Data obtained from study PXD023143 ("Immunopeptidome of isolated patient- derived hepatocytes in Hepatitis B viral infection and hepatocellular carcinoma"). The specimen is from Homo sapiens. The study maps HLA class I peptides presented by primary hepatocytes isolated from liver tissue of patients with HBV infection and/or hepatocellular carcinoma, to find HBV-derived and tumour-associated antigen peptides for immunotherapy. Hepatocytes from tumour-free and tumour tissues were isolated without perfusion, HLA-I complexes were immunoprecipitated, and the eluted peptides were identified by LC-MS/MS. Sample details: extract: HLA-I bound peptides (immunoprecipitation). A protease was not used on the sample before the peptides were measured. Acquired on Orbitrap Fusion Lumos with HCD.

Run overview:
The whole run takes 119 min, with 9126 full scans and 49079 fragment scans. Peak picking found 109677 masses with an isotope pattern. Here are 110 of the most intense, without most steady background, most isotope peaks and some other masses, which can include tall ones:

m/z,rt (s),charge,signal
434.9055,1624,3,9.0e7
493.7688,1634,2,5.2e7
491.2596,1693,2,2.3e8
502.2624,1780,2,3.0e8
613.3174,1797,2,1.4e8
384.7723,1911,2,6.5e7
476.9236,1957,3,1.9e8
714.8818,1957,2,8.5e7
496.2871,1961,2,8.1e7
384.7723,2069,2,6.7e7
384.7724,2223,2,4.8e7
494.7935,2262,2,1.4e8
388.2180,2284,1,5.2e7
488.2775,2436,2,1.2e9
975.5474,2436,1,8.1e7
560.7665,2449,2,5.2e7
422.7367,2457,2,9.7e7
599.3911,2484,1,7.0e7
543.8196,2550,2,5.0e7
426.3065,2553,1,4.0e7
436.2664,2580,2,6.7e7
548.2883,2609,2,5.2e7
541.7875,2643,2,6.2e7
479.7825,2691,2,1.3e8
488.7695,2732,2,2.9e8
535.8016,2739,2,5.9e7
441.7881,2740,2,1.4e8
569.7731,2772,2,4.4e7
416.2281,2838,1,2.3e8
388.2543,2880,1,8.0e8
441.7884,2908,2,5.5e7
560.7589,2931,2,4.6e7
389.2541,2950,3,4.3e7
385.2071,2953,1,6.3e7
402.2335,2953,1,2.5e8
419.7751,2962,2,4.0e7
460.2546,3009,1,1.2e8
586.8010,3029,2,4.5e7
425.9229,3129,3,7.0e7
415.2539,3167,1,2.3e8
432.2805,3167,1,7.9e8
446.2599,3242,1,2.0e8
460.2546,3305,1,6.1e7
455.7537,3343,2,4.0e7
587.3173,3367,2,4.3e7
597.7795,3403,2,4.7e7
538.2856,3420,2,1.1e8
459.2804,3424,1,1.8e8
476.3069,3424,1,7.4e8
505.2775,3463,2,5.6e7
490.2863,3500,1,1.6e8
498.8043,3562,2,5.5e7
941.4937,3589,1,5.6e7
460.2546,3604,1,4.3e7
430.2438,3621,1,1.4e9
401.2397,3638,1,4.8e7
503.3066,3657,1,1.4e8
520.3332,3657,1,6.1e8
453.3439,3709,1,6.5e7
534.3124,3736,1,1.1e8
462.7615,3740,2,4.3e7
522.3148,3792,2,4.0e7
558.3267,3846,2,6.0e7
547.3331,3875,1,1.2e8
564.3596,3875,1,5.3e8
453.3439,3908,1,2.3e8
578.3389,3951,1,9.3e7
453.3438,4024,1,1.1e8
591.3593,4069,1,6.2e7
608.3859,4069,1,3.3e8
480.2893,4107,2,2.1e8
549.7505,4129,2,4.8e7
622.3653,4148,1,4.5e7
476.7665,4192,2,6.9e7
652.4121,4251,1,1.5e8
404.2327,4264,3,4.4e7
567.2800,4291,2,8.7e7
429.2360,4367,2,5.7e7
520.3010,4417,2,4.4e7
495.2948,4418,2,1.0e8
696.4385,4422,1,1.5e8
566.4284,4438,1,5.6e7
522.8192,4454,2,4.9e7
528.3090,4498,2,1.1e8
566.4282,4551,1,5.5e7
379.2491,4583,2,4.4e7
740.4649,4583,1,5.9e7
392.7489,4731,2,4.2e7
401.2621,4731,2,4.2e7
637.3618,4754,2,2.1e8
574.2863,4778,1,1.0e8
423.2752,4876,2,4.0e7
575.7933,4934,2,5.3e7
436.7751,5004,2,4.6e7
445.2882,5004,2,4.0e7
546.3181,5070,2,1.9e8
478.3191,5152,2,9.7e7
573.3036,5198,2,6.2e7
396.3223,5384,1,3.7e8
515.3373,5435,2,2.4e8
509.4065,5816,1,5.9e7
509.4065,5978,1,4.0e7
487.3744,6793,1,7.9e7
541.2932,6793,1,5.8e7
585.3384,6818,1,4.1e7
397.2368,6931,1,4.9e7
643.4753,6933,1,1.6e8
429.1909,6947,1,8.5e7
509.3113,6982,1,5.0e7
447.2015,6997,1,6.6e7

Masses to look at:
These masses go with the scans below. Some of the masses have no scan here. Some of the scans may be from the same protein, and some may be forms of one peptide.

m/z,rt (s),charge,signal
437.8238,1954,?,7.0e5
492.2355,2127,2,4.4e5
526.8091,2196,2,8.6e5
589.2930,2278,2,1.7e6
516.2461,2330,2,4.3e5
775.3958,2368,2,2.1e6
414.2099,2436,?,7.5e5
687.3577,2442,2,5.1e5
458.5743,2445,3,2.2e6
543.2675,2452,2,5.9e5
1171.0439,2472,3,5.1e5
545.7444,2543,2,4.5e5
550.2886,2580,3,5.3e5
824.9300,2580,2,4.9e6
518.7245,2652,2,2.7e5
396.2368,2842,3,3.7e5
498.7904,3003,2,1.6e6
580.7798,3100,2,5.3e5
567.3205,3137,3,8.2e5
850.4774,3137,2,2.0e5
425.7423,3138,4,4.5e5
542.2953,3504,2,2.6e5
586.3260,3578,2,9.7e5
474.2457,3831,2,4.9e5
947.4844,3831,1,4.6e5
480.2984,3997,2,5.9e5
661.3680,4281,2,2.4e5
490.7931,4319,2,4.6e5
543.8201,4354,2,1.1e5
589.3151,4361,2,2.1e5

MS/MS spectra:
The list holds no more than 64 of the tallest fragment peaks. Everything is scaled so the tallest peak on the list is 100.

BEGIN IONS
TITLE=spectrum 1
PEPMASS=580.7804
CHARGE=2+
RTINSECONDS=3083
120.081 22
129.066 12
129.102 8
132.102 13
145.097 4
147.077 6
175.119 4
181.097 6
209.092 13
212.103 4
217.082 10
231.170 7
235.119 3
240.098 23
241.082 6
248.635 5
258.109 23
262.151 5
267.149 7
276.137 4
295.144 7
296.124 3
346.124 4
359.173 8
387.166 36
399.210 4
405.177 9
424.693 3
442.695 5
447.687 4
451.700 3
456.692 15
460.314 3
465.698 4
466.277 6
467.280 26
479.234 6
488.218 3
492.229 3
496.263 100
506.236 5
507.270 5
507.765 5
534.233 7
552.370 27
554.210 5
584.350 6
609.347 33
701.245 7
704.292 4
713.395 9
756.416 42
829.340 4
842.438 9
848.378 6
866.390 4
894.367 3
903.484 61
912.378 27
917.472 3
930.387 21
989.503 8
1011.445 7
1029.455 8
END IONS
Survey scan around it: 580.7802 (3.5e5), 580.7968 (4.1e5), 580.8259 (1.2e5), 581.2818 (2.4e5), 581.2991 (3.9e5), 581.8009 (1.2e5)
Top hit: [Gln->pyro-Glu]-QPSEEM[Oxidation]KTVL - 99%
Matched peaks: {"y1": 132.102, "y2": 231.170, "y4": 460.314, "b2": 209.092, "b3": 296.124, "b5": 554.210, "b6": 701.245, "b7": 829.340, "b8": 930.387, "b8++": 465.698, "b9": 1029.455, "b8-CH4SO": 866.390, "b8-H2O": 912.378, "b8-H2O++": 456.692, "b9-H2O": 1011.445, "a2": 181.097}
Likely also present: EQFFLPHSR [z=2] - y1 175.119, b2 258.109, y2 262.151, y3 399.210, b3 405.177, y4 496.263, y5 609.347, y6 756.416, y7 903.484

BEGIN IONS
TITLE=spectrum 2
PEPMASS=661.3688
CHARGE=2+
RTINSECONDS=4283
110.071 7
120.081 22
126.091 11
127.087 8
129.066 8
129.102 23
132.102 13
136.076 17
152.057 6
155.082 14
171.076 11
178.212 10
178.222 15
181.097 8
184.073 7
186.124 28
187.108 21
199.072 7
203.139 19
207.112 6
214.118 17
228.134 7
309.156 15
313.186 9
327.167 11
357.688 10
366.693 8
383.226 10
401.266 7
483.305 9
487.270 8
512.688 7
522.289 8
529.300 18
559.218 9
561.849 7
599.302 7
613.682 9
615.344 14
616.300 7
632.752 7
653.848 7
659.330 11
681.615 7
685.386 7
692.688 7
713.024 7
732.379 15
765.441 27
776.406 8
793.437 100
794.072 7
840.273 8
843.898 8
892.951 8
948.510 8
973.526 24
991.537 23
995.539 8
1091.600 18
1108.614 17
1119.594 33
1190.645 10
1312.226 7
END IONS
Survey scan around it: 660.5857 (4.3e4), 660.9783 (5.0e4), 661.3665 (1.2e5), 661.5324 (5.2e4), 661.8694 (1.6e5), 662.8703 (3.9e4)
Top hit: NVIRYFPTQAL - 99%
Matched peaks: {"y1": 132.102, "y2": 203.139, "y5": 529.300, "y8": 995.539, "y9": 1108.614, "b2": 214.118, "b4": 483.305, "b6": 793.437, "b8": 991.537, "b9": 1119.594, "b10": 1190.645, "y3-H2O": 313.186, "y9-NH3": 1091.600, "b6-NH3": 776.406, "b8-H2O": 973.526, "b8-H2O++": 487.270, "a2": 186.124, "a6": 765.441, "internal PTQ-H2O": 309.156, "internal PTQ": 327.167, "immonium F": 120.081, "immonium Y": 136.076}

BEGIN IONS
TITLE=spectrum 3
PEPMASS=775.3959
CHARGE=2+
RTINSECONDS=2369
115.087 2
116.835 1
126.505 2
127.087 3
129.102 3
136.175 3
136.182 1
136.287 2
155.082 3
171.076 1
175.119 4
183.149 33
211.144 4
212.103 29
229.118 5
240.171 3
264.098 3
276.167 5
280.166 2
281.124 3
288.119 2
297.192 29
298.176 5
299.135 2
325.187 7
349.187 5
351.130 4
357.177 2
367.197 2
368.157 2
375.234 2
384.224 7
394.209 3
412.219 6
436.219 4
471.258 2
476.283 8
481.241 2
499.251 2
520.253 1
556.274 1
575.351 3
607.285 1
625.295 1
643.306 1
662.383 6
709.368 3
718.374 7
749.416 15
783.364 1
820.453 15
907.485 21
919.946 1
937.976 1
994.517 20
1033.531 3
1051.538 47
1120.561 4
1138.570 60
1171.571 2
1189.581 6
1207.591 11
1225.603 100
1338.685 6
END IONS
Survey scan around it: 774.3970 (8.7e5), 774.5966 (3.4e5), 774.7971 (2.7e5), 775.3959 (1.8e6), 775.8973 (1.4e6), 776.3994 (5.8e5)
Top hit: GGPISSGSSASSVTVTR - 99%
Matched peaks: {"y1": 175.119, "y2": 276.167, "y3": 375.234, "y4": 476.283, "y5": 575.351, "y6": 662.383, "y7": 749.416, "y8": 820.453, "y9": 907.485, "y10": 994.517, "y11": 1051.538, "y12": 1138.570, "y13": 1225.603, "y14": 1338.685, "y15++": 718.374, "b3": 212.103, "b4": 325.187, "b5": 412.219, "b6": 499.251, "b7": 556.274, "b8": 643.306, "y11-H2O": 1033.531, "y12-H2O": 1120.561, "y13-H2O": 1207.591, "y15-H2O++": 709.368, "b5-H2O": 394.209, "b6-H2O": 481.241, "b8-H2O": 625.295, "b10-H2O": 783.364, "a4": 297.192, "a5": 384.224, "a6": 471.258, "internal GP-CO": 127.087, "internal GP": 155.082, "internal PI-CO": 183.149, "internal PI": 211.144, "internal PIS-H2O": 280.166, "internal PIS": 298.176}

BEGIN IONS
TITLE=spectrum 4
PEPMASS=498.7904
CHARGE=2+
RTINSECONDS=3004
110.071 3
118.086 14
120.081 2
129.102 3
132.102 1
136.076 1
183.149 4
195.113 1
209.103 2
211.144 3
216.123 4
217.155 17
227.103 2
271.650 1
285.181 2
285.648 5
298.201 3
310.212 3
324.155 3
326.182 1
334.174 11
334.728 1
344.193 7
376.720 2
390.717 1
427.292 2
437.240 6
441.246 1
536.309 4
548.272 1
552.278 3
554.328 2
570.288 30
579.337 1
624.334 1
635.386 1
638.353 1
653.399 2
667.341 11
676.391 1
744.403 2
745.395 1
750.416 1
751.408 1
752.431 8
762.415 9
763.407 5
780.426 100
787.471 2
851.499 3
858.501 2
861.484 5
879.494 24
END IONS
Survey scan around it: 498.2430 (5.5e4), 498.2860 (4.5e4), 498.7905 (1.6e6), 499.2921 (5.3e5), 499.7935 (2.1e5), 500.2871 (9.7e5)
Top hit: KSQPEPLVV - 99%
Matched peaks: {"y1": 118.086, "y2": 217.155, "y4": 427.292, "b3": 344.193, "b4": 441.246, "b5": 570.288, "b5++": 285.648, "b6": 667.341, "b6++": 334.174, "b7": 780.426, "b7++": 390.717, "b8": 879.494, "b3-H2O": 326.182, "b5-H2O": 552.278, "b7-H2O": 762.415, "b8-H2O": 861.484, "a7": 752.431, "a8": 851.499, "internal PL-CO": 183.149, "internal PL": 211.144, "internal PE": 227.103, "internal PLV": 310.212, "internal PEP": 324.155, "internal PEPL": 437.240, "internal PEPLV": 536.309}

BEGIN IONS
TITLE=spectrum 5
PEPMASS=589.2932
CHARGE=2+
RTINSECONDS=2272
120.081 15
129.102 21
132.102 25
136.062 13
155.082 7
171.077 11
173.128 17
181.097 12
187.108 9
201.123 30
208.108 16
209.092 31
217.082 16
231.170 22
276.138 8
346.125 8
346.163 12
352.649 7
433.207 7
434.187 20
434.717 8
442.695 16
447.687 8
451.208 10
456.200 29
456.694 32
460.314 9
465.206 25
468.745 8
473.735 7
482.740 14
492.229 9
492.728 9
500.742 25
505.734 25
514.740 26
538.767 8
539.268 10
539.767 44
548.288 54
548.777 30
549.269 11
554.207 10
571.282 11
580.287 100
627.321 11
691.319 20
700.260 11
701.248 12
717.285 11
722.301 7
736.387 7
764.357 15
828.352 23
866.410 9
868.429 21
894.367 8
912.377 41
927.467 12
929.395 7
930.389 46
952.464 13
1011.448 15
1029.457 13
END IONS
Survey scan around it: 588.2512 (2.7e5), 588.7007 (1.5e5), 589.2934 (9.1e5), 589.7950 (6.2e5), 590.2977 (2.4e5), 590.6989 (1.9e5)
Relative to scan 1, the neutral mass is about 17.03 Da heavier. Recurring here: scan 1's y1, y2 and y4.
Top hit: QPSEEM[Oxidation]KTVL - 99%
Matched peaks: {"y1": 132.102, "y2": 231.170, "y4": 460.314, "y6": 736.387, "y8": 952.464, "b2-H2O": 208.108, "b2-NH3": 209.092, "b5-NH3": 554.207, "b6-H2O": 700.260, "b6-NH3": 701.248, "b7-H2O": 828.352, "b8-H2O": 929.395, "b8-NH3": 930.389, "b8-H2O++": 465.206, "b9-NH3": 1029.457, "b9-H2O++": 514.740, "prec-H2O++": 580.287, "internal SEE": 346.125}

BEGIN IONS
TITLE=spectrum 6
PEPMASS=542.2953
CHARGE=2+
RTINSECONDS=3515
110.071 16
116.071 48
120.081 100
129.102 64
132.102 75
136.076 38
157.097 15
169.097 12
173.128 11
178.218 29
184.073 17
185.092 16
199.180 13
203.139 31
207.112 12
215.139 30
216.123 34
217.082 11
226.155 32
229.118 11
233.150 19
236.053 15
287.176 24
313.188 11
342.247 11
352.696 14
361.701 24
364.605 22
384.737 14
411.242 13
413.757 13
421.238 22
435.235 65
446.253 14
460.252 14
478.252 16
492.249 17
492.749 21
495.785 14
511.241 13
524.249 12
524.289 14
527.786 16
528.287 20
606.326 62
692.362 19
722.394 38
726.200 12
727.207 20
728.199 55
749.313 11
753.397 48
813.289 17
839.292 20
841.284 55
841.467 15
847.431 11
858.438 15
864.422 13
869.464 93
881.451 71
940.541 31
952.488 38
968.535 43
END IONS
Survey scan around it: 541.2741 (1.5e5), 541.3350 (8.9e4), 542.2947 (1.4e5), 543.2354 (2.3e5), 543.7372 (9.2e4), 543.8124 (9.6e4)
Top hit: KPPPDAFQAL - 99%
Matched peaks: {"y1": 132.102, "y2": 203.139, "y8": 858.438, "b2": 226.155, "b6": 606.326, "b7": 753.397, "b8": 881.451, "b9": 952.488, "y3-H2O": 313.188, "b8-NH3": 864.422, "immonium F": 120.081}

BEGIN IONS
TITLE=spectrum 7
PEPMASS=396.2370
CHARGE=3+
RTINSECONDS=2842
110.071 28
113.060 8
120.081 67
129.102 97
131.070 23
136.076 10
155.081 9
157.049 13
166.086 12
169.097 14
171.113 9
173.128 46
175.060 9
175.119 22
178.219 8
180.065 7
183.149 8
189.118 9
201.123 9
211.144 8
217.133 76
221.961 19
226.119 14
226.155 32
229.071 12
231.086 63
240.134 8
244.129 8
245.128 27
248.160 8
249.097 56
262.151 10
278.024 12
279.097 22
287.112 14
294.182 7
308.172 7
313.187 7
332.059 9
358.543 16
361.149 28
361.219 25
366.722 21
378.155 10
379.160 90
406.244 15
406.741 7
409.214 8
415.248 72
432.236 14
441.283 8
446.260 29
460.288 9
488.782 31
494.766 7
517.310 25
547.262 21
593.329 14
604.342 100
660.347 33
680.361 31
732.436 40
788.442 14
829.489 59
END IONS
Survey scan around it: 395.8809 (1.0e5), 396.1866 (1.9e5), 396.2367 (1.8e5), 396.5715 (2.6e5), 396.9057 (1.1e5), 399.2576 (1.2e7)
Top hit: LPFPKSGVVSR - 99%
Matched peaks: {"y1": 175.119, "y2": 262.151, "y3": 361.219, "y4": 460.288, "y5": 517.310, "y6": 604.342, "y7": 732.436, "y7++": 366.722, "y8": 829.489, "y8++": 415.248, "y9++": 488.782, "y10+++": 358.543, "b2": 211.144, "y8-H2O++": 406.244, "a2": 183.149, "internal SGV-H2O": 226.119, "internal SGV": 244.129, "internal PKS": 313.187, "immonium F": 120.081}

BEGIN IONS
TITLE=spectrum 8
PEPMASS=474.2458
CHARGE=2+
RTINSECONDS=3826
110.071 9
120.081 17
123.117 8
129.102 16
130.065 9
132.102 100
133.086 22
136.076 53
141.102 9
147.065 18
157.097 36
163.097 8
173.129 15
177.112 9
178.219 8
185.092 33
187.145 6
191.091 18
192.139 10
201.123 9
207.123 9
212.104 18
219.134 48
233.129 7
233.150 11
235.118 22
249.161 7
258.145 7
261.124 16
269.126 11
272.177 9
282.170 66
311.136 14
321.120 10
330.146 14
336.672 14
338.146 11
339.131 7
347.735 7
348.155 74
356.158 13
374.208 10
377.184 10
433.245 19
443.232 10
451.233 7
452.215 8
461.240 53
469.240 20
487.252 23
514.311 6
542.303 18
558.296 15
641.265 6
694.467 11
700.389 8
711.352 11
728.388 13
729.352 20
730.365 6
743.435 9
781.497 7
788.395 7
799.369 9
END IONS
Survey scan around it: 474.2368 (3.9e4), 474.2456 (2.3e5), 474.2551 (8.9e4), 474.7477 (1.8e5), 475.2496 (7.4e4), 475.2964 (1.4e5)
Top hit: SPYLPNGSL - 99%
Matched peaks: {"y1": 132.102, "y2": 219.134, "y5": 487.252, "b2": 185.092, "b3": 348.155, "b4": 461.240, "b5": 558.296, "b7": 729.352, "y2-H2O": 201.123, "y3-H2O": 258.145, "y5-H2O": 469.240, "b3-H2O": 330.146, "b4-H2O": 443.232, "b7-H2O": 711.352, "b8-NH3": 799.369, "a2": 157.097, "a4": 433.245, "internal PN": 212.104, "internal PY-CO": 233.129, "internal PY": 261.124, "internal PNG": 269.126, "internal PNGS": 356.158, "internal PYL": 374.208, "immonium Y": 136.076}

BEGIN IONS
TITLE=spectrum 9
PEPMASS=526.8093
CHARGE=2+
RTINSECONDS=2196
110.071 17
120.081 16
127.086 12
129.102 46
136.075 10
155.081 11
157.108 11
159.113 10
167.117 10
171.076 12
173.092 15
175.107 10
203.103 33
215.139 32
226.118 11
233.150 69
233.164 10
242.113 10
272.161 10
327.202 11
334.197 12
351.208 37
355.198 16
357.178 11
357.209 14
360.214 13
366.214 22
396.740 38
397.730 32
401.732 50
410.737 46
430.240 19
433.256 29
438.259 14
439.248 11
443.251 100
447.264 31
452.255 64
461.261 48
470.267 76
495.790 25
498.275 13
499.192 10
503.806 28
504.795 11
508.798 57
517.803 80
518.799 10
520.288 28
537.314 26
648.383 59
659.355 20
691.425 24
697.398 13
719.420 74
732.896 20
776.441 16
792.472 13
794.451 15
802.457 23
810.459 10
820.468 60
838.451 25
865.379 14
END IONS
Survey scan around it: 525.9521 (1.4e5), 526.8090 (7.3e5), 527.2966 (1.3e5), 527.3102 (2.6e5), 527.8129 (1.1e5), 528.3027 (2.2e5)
Top hit: RYLSKATTL - 99%
Matched peaks: {"y2": 233.150, "y3": 334.197, "b3": 433.256, "b4": 520.288, "b5": 648.383, "b6": 719.420, "b6++": 360.214, "b7": 820.468, "b7++": 410.737, "b8++": 461.261, "y2-H2O": 215.139, "b6-H2O++": 351.208, "b7-H2O": 802.457, "b7-H2O++": 401.732, "b8-H2O++": 452.255, "a6": 691.425, "a7": 792.472, "prec-H2O++": 517.803, "internal AT-H2O": 155.081, "internal AT": 173.092, "internal TT-CO": 175.107, "internal TT": 203.103, "immonium Y": 136.075}

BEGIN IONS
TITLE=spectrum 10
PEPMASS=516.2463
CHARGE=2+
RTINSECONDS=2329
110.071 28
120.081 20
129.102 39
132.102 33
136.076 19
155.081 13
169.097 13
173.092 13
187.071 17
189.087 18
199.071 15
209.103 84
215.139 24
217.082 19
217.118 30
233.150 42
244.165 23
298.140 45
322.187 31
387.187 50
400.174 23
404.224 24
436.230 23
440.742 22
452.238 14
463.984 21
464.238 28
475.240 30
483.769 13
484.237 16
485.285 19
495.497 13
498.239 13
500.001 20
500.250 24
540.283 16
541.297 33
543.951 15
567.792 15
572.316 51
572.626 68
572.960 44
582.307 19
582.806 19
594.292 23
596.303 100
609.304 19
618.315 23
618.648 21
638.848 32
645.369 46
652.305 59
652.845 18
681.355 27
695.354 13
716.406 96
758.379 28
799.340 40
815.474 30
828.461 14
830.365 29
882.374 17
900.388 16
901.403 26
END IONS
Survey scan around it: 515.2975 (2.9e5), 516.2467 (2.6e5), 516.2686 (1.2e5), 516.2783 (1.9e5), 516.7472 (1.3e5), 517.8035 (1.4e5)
Top hit: AHINTDM[Oxidation]TL - 99%
Matched peaks: {"y1": 132.102, "y2": 233.150, "b2": 209.103, "b3": 322.187, "b4": 436.230, "b6": 652.305, "b7": 799.340, "b7++": 400.174, "b8": 900.388, "y2-H2O": 215.139, "b8-H2O": 882.374, "immonium H": 110.071}
Likely also present: DTVAQITQR [z=2] - b2 217.082, b4 387.187, y3 404.224, y5 645.369, y6 716.406, y7 815.474

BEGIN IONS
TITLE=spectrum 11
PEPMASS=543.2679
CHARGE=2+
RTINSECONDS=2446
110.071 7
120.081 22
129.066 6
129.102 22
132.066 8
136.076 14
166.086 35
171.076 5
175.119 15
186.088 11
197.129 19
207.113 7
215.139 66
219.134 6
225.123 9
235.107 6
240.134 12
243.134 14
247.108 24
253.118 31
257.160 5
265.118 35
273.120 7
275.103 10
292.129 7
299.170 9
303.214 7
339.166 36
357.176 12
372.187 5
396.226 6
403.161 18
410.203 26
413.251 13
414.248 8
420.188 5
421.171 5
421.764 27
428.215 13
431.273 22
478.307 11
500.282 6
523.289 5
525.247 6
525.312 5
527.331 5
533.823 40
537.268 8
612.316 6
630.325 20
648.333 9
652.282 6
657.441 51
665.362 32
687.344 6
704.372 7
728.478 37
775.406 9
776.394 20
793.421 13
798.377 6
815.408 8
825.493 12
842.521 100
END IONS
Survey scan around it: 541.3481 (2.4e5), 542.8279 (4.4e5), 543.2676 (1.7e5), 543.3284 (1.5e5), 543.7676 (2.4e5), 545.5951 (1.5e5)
Top hit: EYQKVGQSF - 99%
Matched peaks: {"y1": 166.086, "y2": 253.118, "y5": 537.268, "y6": 665.362, "y7": 793.421, "b3": 421.171, "b5": 648.333, "y2-H2O": 235.107, "y4-H2O": 420.188, "y7-H2O": 775.406, "y7-NH3": 776.394, "b2-H2O": 275.103, "b3-H2O": 403.161, "b5-H2O": 630.325, "b6-H2O": 687.344, "b7-H2O": 815.408, "a2": 265.118, "internal GQS": 273.120, "internal VGQS": 372.187, "internal QKVG": 413.251, "immonium F": 120.081, "immonium Y": 136.076}

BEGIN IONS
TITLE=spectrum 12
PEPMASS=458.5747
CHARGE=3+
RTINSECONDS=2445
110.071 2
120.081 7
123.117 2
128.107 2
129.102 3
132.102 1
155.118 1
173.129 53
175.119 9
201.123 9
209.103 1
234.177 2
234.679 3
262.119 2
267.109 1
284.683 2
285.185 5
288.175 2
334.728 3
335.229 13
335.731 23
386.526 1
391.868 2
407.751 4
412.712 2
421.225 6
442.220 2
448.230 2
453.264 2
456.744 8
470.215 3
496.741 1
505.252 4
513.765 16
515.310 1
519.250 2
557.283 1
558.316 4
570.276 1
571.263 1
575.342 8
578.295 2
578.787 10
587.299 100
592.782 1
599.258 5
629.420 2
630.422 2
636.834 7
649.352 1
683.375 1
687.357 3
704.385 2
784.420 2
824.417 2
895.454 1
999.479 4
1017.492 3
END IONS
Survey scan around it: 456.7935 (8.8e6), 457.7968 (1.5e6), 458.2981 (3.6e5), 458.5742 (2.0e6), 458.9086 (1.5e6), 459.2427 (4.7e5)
Top hit: TVFNAHEPFRR - 99%
Matched peaks: {"y1": 175.119, "y4": 575.342, "y4++": 288.175, "y5": 704.385, "y6++": 421.225, "y7++": 456.744, "y8++": 513.765, "y9++": 587.299, "y9+++": 391.868, "y10++": 636.834, "b2": 201.123, "y4-NH3": 558.316, "y5-NH3": 687.357, "y6-NH3": 824.417, "y6-NH3++": 412.712, "y7-NH3": 895.454, "y7-NH3++": 448.230, "y8-NH3++": 505.252, "y9-H2O++": 578.295, "y9-NH3++": 578.787, "a2": 173.129, "internal AH": 209.103, "internal FN": 262.119, "internal HE": 267.109, "internal FNAH": 470.215, "immonium H": 110.071, "immonium F": 120.081}

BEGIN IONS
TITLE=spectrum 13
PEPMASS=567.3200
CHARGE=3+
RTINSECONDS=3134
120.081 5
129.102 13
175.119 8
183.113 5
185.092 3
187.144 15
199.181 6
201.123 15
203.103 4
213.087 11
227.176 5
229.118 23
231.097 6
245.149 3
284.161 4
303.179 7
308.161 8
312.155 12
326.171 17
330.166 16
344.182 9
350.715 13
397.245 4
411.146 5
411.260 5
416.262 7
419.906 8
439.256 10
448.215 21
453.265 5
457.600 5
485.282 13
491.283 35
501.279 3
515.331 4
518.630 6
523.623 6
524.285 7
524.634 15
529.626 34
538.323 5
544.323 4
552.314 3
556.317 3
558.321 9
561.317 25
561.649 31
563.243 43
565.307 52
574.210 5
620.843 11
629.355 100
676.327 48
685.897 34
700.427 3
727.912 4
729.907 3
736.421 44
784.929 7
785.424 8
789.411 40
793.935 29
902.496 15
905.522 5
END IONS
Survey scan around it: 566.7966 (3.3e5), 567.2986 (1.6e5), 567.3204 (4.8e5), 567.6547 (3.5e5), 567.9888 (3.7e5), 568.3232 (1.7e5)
Top hit: LDTIKSNLDRALGRQ - 99%
Matched peaks: {"y2": 303.179, "y5": 544.323, "y6": 700.427, "y6++": 350.715, "y10++": 565.307, "y11++": 629.355, "y12++": 685.897, "y12+++": 457.600, "y13++": 736.421, "y13+++": 491.283, "y14++": 793.935, "y14+++": 529.626, "b2": 229.118, "b3": 330.166, "y11-NH3++": 620.843, "y13-NH3++": 727.912, "y14-H2O++": 784.929, "y14-NH3++": 785.424, "b3-H2O": 312.155, "a2": 201.123, "prec-H2O+++": 561.317, "prec-NH3+++": 561.649}

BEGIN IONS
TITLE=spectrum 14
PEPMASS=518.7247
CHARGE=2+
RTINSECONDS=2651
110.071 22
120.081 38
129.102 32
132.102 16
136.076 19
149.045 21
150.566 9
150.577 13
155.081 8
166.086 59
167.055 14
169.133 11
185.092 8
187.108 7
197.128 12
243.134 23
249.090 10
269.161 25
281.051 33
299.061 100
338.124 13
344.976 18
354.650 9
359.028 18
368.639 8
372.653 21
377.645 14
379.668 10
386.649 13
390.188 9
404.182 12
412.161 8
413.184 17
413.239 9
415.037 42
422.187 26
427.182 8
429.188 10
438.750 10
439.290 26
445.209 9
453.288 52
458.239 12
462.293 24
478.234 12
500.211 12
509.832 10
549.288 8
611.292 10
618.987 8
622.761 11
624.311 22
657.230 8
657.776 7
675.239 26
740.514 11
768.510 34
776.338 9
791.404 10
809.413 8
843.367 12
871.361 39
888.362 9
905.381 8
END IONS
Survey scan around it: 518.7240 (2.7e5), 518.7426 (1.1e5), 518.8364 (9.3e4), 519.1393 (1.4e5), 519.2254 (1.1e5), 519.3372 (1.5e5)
Top hit: M[Oxidation]TSDHSPVF - 98%
Matched peaks: {"y1": 166.086, "y8++": 445.209, "b2": 249.090, "b6": 675.239, "b6++": 338.124, "b7++": 386.649, "b8": 871.361, "b2-CH4SO": 185.092, "b6-H2O": 657.230, "b7-H2O++": 377.645, "b8-H2O++": 427.182, "a8": 843.367, "immonium H": 110.071, "immonium F": 120.081}

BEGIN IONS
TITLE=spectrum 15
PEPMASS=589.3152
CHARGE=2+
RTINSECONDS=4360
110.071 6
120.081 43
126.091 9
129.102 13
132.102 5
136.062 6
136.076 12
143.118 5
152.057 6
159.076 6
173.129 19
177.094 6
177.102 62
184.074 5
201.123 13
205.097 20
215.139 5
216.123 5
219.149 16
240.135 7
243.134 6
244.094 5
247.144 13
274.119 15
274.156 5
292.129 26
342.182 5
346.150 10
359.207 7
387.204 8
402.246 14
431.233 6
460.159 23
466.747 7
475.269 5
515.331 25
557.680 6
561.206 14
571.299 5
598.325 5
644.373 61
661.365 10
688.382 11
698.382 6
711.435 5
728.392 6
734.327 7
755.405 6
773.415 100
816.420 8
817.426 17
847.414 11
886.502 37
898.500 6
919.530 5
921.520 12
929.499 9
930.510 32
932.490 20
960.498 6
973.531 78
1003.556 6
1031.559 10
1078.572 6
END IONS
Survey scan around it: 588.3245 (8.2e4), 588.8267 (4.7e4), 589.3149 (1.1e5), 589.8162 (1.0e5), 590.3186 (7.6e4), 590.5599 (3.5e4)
Top hit: GFSLEELRVAG - 99%
Matched peaks: {"y4": 402.246, "y5": 515.331, "y6": 644.373, "y7": 773.415, "y8": 886.502, "y9": 973.531, "b2": 205.097, "b3": 292.129, "b8": 932.490, "b8++": 466.747, "b9": 1031.559, "y7-H2O": 755.405, "b3-H2O": 274.119, "a2": 177.102, "a9": 1003.556, "internal SL-CO": 173.129, "internal SL": 201.123, "internal LE-CO": 215.139, "internal LE": 243.134, "immonium F": 120.081}

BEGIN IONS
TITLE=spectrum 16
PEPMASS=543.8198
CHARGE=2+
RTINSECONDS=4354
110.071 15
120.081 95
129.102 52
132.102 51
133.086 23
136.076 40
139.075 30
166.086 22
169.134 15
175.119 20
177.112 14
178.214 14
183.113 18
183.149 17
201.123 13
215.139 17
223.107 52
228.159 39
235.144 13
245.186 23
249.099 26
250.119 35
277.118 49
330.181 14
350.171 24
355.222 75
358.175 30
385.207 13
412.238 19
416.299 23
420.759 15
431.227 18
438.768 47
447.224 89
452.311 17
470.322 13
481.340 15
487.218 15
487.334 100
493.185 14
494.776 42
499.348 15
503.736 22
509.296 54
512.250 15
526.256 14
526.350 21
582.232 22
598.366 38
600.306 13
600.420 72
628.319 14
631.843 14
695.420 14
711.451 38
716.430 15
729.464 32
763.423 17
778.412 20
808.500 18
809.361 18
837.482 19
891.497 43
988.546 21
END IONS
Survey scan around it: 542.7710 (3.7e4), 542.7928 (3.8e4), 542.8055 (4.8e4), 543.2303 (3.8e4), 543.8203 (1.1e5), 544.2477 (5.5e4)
Top hit: [Gln->pyro-Glu]-QVFEIALKR - 99%
Matched peaks: {"y1": 175.119, "y3": 416.299, "y4": 487.334, "y5": 600.420, "y6": 729.464, "y7++": 438.768, "b3": 358.175, "b4": 487.218, "b5": 600.306, "y6-H2O": 711.451, "a2": 183.113, "a3": 330.181, "immonium F": 120.081}

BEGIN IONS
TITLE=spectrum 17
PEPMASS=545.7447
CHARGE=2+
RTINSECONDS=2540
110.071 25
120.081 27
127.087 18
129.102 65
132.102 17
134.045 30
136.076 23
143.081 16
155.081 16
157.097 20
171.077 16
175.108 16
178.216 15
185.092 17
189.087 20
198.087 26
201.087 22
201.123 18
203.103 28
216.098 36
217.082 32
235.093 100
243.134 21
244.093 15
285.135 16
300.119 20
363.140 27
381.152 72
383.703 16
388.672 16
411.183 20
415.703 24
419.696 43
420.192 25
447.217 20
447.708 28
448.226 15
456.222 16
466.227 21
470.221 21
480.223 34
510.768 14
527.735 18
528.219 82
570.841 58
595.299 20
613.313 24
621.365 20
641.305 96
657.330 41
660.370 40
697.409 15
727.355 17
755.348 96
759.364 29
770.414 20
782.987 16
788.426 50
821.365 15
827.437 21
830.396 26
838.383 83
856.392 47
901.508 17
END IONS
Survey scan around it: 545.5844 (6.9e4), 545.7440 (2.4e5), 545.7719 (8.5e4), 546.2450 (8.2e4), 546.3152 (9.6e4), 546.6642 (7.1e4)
Top hit: NEHFLNTTD - 99%
Matched peaks: {"y1": 134.045, "y2": 235.093, "b2": 244.093, "b3": 381.152, "b4": 528.219, "b5": 641.305, "b6": 755.348, "b7": 856.392, "y2-H2O": 217.082, "b3-H2O": 363.140, "b7-H2O": 838.383, "b7-H2O++": 419.696, "b7-NH3++": 420.192, "b8-H2O++": 470.221, "a2": 216.098, "a5": 613.313, "a6": 727.355, "internal TT-CO": 175.108, "internal TT-H2O": 185.092, "internal TT": 203.103, "internal HF": 285.135, "immonium H": 110.071, "immonium F": 120.081}

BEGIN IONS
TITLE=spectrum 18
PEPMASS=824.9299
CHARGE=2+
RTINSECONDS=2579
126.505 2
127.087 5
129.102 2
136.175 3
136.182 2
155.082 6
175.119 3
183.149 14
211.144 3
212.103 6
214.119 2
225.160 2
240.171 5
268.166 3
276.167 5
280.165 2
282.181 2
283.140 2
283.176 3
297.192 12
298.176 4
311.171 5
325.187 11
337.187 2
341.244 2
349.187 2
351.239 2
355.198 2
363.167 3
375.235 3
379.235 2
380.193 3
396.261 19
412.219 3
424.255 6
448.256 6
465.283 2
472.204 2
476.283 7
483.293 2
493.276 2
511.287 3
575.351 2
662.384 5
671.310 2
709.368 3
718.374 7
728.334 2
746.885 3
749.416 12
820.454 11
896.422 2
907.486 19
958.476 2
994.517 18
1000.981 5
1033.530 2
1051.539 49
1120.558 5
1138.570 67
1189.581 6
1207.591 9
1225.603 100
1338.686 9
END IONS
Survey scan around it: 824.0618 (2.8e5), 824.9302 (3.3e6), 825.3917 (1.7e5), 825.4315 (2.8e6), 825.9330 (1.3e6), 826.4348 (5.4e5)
Relative to scan 3, this peptide measures about 99.07 Da heavier. Shared peaks include scan 3's y8, y9, y10, y11, y12, y13, y14 and y15++. Moved by the same mass: scan 3's b3 to 311.171 (b4 here), b4 to 424.255 (b5 here), b5 to 511.287 (b6 here).
Top hit: VGGPISSGSSASSVTVTR - 99%
Matched peaks: {"y1": 175.119, "y2": 276.167, "y3": 375.235, "y4": 476.283, "y5": 575.351, "y6": 662.384, "y7": 749.416, "y8": 820.454, "y9": 907.486, "y10": 994.517, "y11": 1051.539, "y12": 1138.570, "y13": 1225.603, "y14": 1338.686, "y15++": 718.374, "y16++": 746.885, "b3": 214.119, "b4": 311.171, "b5": 424.255, "b6": 511.287, "y11-H2O": 1033.530, "y12-H2O": 1120.558, "y13-H2O": 1207.591, "y15-H2O++": 709.368, "b6-H2O": 493.276, "a2": 129.102, "a4": 283.176, "a5": 396.261, "a6": 483.293, "internal GP-CO": 127.087, "internal GP": 155.082, "internal PI-CO": 183.149, "internal PI": 211.144, "internal GGP": 212.103, "internal GPI": 268.166, "internal PIS-H2O": 280.165, "internal PIS": 298.176, "internal GGPI": 325.187, "internal GPIS": 355.198}

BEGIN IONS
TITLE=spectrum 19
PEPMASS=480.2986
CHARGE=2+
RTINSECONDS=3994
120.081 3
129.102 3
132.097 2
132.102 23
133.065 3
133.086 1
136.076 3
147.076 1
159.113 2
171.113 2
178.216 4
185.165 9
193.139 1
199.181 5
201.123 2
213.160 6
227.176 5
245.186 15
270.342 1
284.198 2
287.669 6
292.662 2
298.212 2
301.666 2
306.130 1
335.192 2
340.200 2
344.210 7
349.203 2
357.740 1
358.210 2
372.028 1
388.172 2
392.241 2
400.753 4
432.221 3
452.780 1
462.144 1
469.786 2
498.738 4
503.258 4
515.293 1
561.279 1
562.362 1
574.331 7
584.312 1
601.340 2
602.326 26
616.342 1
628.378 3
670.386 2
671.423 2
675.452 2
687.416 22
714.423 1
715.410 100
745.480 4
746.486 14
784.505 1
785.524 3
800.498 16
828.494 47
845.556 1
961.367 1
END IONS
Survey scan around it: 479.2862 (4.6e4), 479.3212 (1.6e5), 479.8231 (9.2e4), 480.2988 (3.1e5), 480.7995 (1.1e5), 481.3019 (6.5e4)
Top hit: SSTRAVLLL - 99%
Matched peaks: {"y1": 132.102, "y2": 245.186, "y7": 785.524, "b4": 432.221, "b5": 503.258, "b6": 602.326, "b6++": 301.666, "b7": 715.410, "b7++": 358.210, "b8": 828.494, "y2-H2O": 227.176, "b6-H2O": 584.312, "b6-H2O++": 292.662, "b7-H2O++": 349.203, "a2": 147.076, "a6": 574.331, "a7": 687.416, "a8": 800.498, "internal AV": 171.113, "internal VL-CO": 185.165, "internal VL": 213.160, "internal AVL": 284.198}

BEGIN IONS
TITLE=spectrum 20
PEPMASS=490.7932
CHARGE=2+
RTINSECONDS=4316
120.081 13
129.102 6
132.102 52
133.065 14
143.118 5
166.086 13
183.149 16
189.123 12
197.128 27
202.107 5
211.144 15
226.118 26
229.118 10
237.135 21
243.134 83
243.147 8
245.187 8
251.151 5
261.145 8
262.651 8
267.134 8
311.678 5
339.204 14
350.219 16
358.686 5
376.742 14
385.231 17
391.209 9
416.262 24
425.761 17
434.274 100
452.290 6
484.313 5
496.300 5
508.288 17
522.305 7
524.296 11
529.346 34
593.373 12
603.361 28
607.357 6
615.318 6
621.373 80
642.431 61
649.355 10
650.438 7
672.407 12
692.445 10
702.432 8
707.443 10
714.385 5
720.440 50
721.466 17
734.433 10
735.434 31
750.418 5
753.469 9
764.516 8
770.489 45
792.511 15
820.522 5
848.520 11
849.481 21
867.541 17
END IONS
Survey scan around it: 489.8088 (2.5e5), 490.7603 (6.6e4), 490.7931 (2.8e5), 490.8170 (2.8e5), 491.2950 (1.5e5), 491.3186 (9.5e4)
Top hit: VHIGTLVEL - 99%
Matched peaks: {"y1": 132.102, "y2": 261.145, "b2": 237.135, "b3": 350.219, "b5": 508.288, "b6": 621.373, "b7": 720.440, "b8": 849.481, "y2-H2O": 243.134, "b6-H2O": 603.361, "b7-H2O": 702.432, "a6": 593.373, "a7": 692.445}

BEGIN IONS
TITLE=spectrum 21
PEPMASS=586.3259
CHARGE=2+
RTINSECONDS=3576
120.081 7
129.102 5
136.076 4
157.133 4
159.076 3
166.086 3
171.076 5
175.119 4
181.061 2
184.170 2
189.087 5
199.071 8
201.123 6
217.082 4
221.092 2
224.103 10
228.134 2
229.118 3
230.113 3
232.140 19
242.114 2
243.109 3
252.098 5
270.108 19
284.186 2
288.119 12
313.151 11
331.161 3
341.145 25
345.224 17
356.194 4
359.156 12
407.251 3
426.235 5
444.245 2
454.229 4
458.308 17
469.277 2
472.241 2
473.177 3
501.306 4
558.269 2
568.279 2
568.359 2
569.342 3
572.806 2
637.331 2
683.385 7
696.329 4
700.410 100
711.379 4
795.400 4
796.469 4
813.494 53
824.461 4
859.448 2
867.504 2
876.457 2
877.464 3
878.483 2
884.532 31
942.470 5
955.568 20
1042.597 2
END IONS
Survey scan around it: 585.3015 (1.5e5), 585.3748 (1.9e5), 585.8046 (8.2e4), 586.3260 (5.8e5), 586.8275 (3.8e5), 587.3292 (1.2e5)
Top hit: ESAAINQILGR - 99%
Matched peaks: {"y1": 175.119, "y2": 232.140, "y3": 345.224, "y4": 458.308, "y6": 700.410, "y7": 813.494, "y7++": 407.251, "y8": 884.532, "y9": 955.568, "y10": 1042.597, "b2": 217.082, "b3": 288.119, "b4": 359.156, "b5": 472.241, "y5-NH3": 569.342, "y6-NH3": 683.385, "y7-NH3": 796.469, "y8-NH3": 867.504, "b2-H2O": 199.071, "b3-H2O": 270.108, "b4-H2O": 341.145, "b5-H2O": 454.229, "b7-H2O": 696.329, "a2": 189.087, "a4": 331.161, "a5": 444.245, "internal SA": 159.076, "internal IN": 228.134, "internal SAA": 230.113, "internal NQ": 243.109, "internal INQ": 356.194, "internal INQI": 469.277}

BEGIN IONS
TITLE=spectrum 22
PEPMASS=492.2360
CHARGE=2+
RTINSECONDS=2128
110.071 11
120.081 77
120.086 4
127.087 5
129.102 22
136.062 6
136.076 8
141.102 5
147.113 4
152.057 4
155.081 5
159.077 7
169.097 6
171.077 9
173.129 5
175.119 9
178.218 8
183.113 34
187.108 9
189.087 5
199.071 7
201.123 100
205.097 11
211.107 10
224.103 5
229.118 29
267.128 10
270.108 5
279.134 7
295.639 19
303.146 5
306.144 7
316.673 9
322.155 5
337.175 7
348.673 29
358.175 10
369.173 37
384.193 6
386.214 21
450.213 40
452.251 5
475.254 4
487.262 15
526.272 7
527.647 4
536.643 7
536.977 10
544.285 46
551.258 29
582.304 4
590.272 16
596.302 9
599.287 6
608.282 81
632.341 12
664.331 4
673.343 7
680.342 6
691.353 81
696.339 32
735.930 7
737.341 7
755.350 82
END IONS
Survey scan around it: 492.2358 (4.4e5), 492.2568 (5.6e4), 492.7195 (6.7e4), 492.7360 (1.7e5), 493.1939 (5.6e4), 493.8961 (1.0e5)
Top hit: EVFGTGAM[Oxidation]R - 99%
Matched peaks: {"y1": 175.119, "y2": 322.155, "y4": 450.213, "y5": 551.258, "y6": 608.282, "y7": 755.350, "b2": 229.118, "y4-CH4SO": 386.214, "y5-CH4SO": 487.262, "y5-H2O++": 267.128, "y6-CH4SO": 544.285, "y6-H2O": 590.272, "y6-H2O++": 295.639, "y7-CH4SO": 691.353, "y7-H2O": 737.341, "y7-H2O++": 369.173, "b2-H2O": 211.107, "b3-H2O": 358.175, "a2": 201.123, "internal GT": 159.077, "internal FG": 205.097, "internal FGT": 306.144, "immonium F": 120.081}

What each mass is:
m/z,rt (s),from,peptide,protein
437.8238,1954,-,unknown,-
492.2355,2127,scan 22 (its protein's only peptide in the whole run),EVFGTGAM[Oxidation]R,GIMAP5 (rests on one peptide)
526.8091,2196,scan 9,RYLSKATTL,CDC16
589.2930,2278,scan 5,QPSEEM[Oxidation]KTVL,TBC1D5
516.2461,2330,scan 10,AHINTDM[Oxidation]TL,SEC24D
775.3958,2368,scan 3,GGPISSGSSASSVTVTR,LMNA
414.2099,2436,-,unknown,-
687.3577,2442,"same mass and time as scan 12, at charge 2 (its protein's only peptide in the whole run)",TVFNAHEPFRR,RNF5 (rests on one peptide)
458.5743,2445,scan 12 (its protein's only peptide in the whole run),TVFNAHEPFRR,RNF5 (rests on one peptide)
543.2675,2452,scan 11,EYQKVGQSF,SNX18
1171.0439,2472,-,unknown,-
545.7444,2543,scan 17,NEHFLNTTD,IDH2
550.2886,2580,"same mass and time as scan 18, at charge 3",VGGPISSGSSASSVTVTR,LMNA
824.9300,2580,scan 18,VGGPISSGSSASSVTVTR,LMNA
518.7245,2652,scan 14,M[Oxidation]TSDHSPVF,INPP5D
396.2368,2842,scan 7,LPFPKSGVVSR,ZSCAN29
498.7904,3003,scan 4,KSQPEPLVV,SELENBP1
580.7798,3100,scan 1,[Gln->pyro-Glu]-QPSEEM[Oxidation]KTVL,TBC1D5
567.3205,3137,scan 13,LDTIKSNLDRALGRQ,IDH2
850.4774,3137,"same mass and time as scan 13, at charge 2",LDTIKSNLDRALGRQ,IDH2
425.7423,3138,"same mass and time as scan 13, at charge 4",LDTIKSNLDRALGRQ,IDH2
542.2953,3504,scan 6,KPPPDAFQAL,SNX18
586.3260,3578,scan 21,ESAAINQILGR,TCF7L2 (or a close relative)
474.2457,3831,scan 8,SPYLPNGSL,TCF7L2
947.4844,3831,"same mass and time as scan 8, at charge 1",SPYLPNGSL,TCF7L2
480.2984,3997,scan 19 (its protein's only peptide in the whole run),SSTRAVLLL,MPZL2 (rests on one peptide)
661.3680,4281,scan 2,NVIRYFPTQAL,SLC25A5 (or a close relative)
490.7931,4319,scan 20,VHIGTLVEL,CDC16
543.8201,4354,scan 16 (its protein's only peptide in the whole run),[Gln->pyro-Glu]-QVFEIALKR,STAU1 (rests on one peptide)
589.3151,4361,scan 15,GFSLEELRVAG,RPL13

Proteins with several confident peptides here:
- Scans 3 and 18: 2 peptides of Prelamin-A/C (LMNA, P02545). These scans cover residues 607-624 of its 664 residues.
- Scans 6 and 11: 2 peptides of Sorting nexin-18 (SNX18, Q96RF0). These scans cover residues 98-107 and 463-471 of its 628 residues.
- Scans 8 and 21: 2 peptides of Transcription factor 7-like 2 (TCF7L2, Q9NQB0). These scans cover residues 113-121 and 376-386 of its 619 residues. 1 of the peptides could also come from a close relative.
- Scans 9 and 20: 2 peptides of Cell division cycle protein 16 homolog (CDC16, Q13042). These scans cover residues 270-278 and 321-329 of its 620 residues.
- Scans 13 and 17: 2 peptides of Isocitrate dehydrogenase [NADP], mitochondrial (IDH2, P48735). These scans cover residues 428-436 and 438-452 of its 452 residues.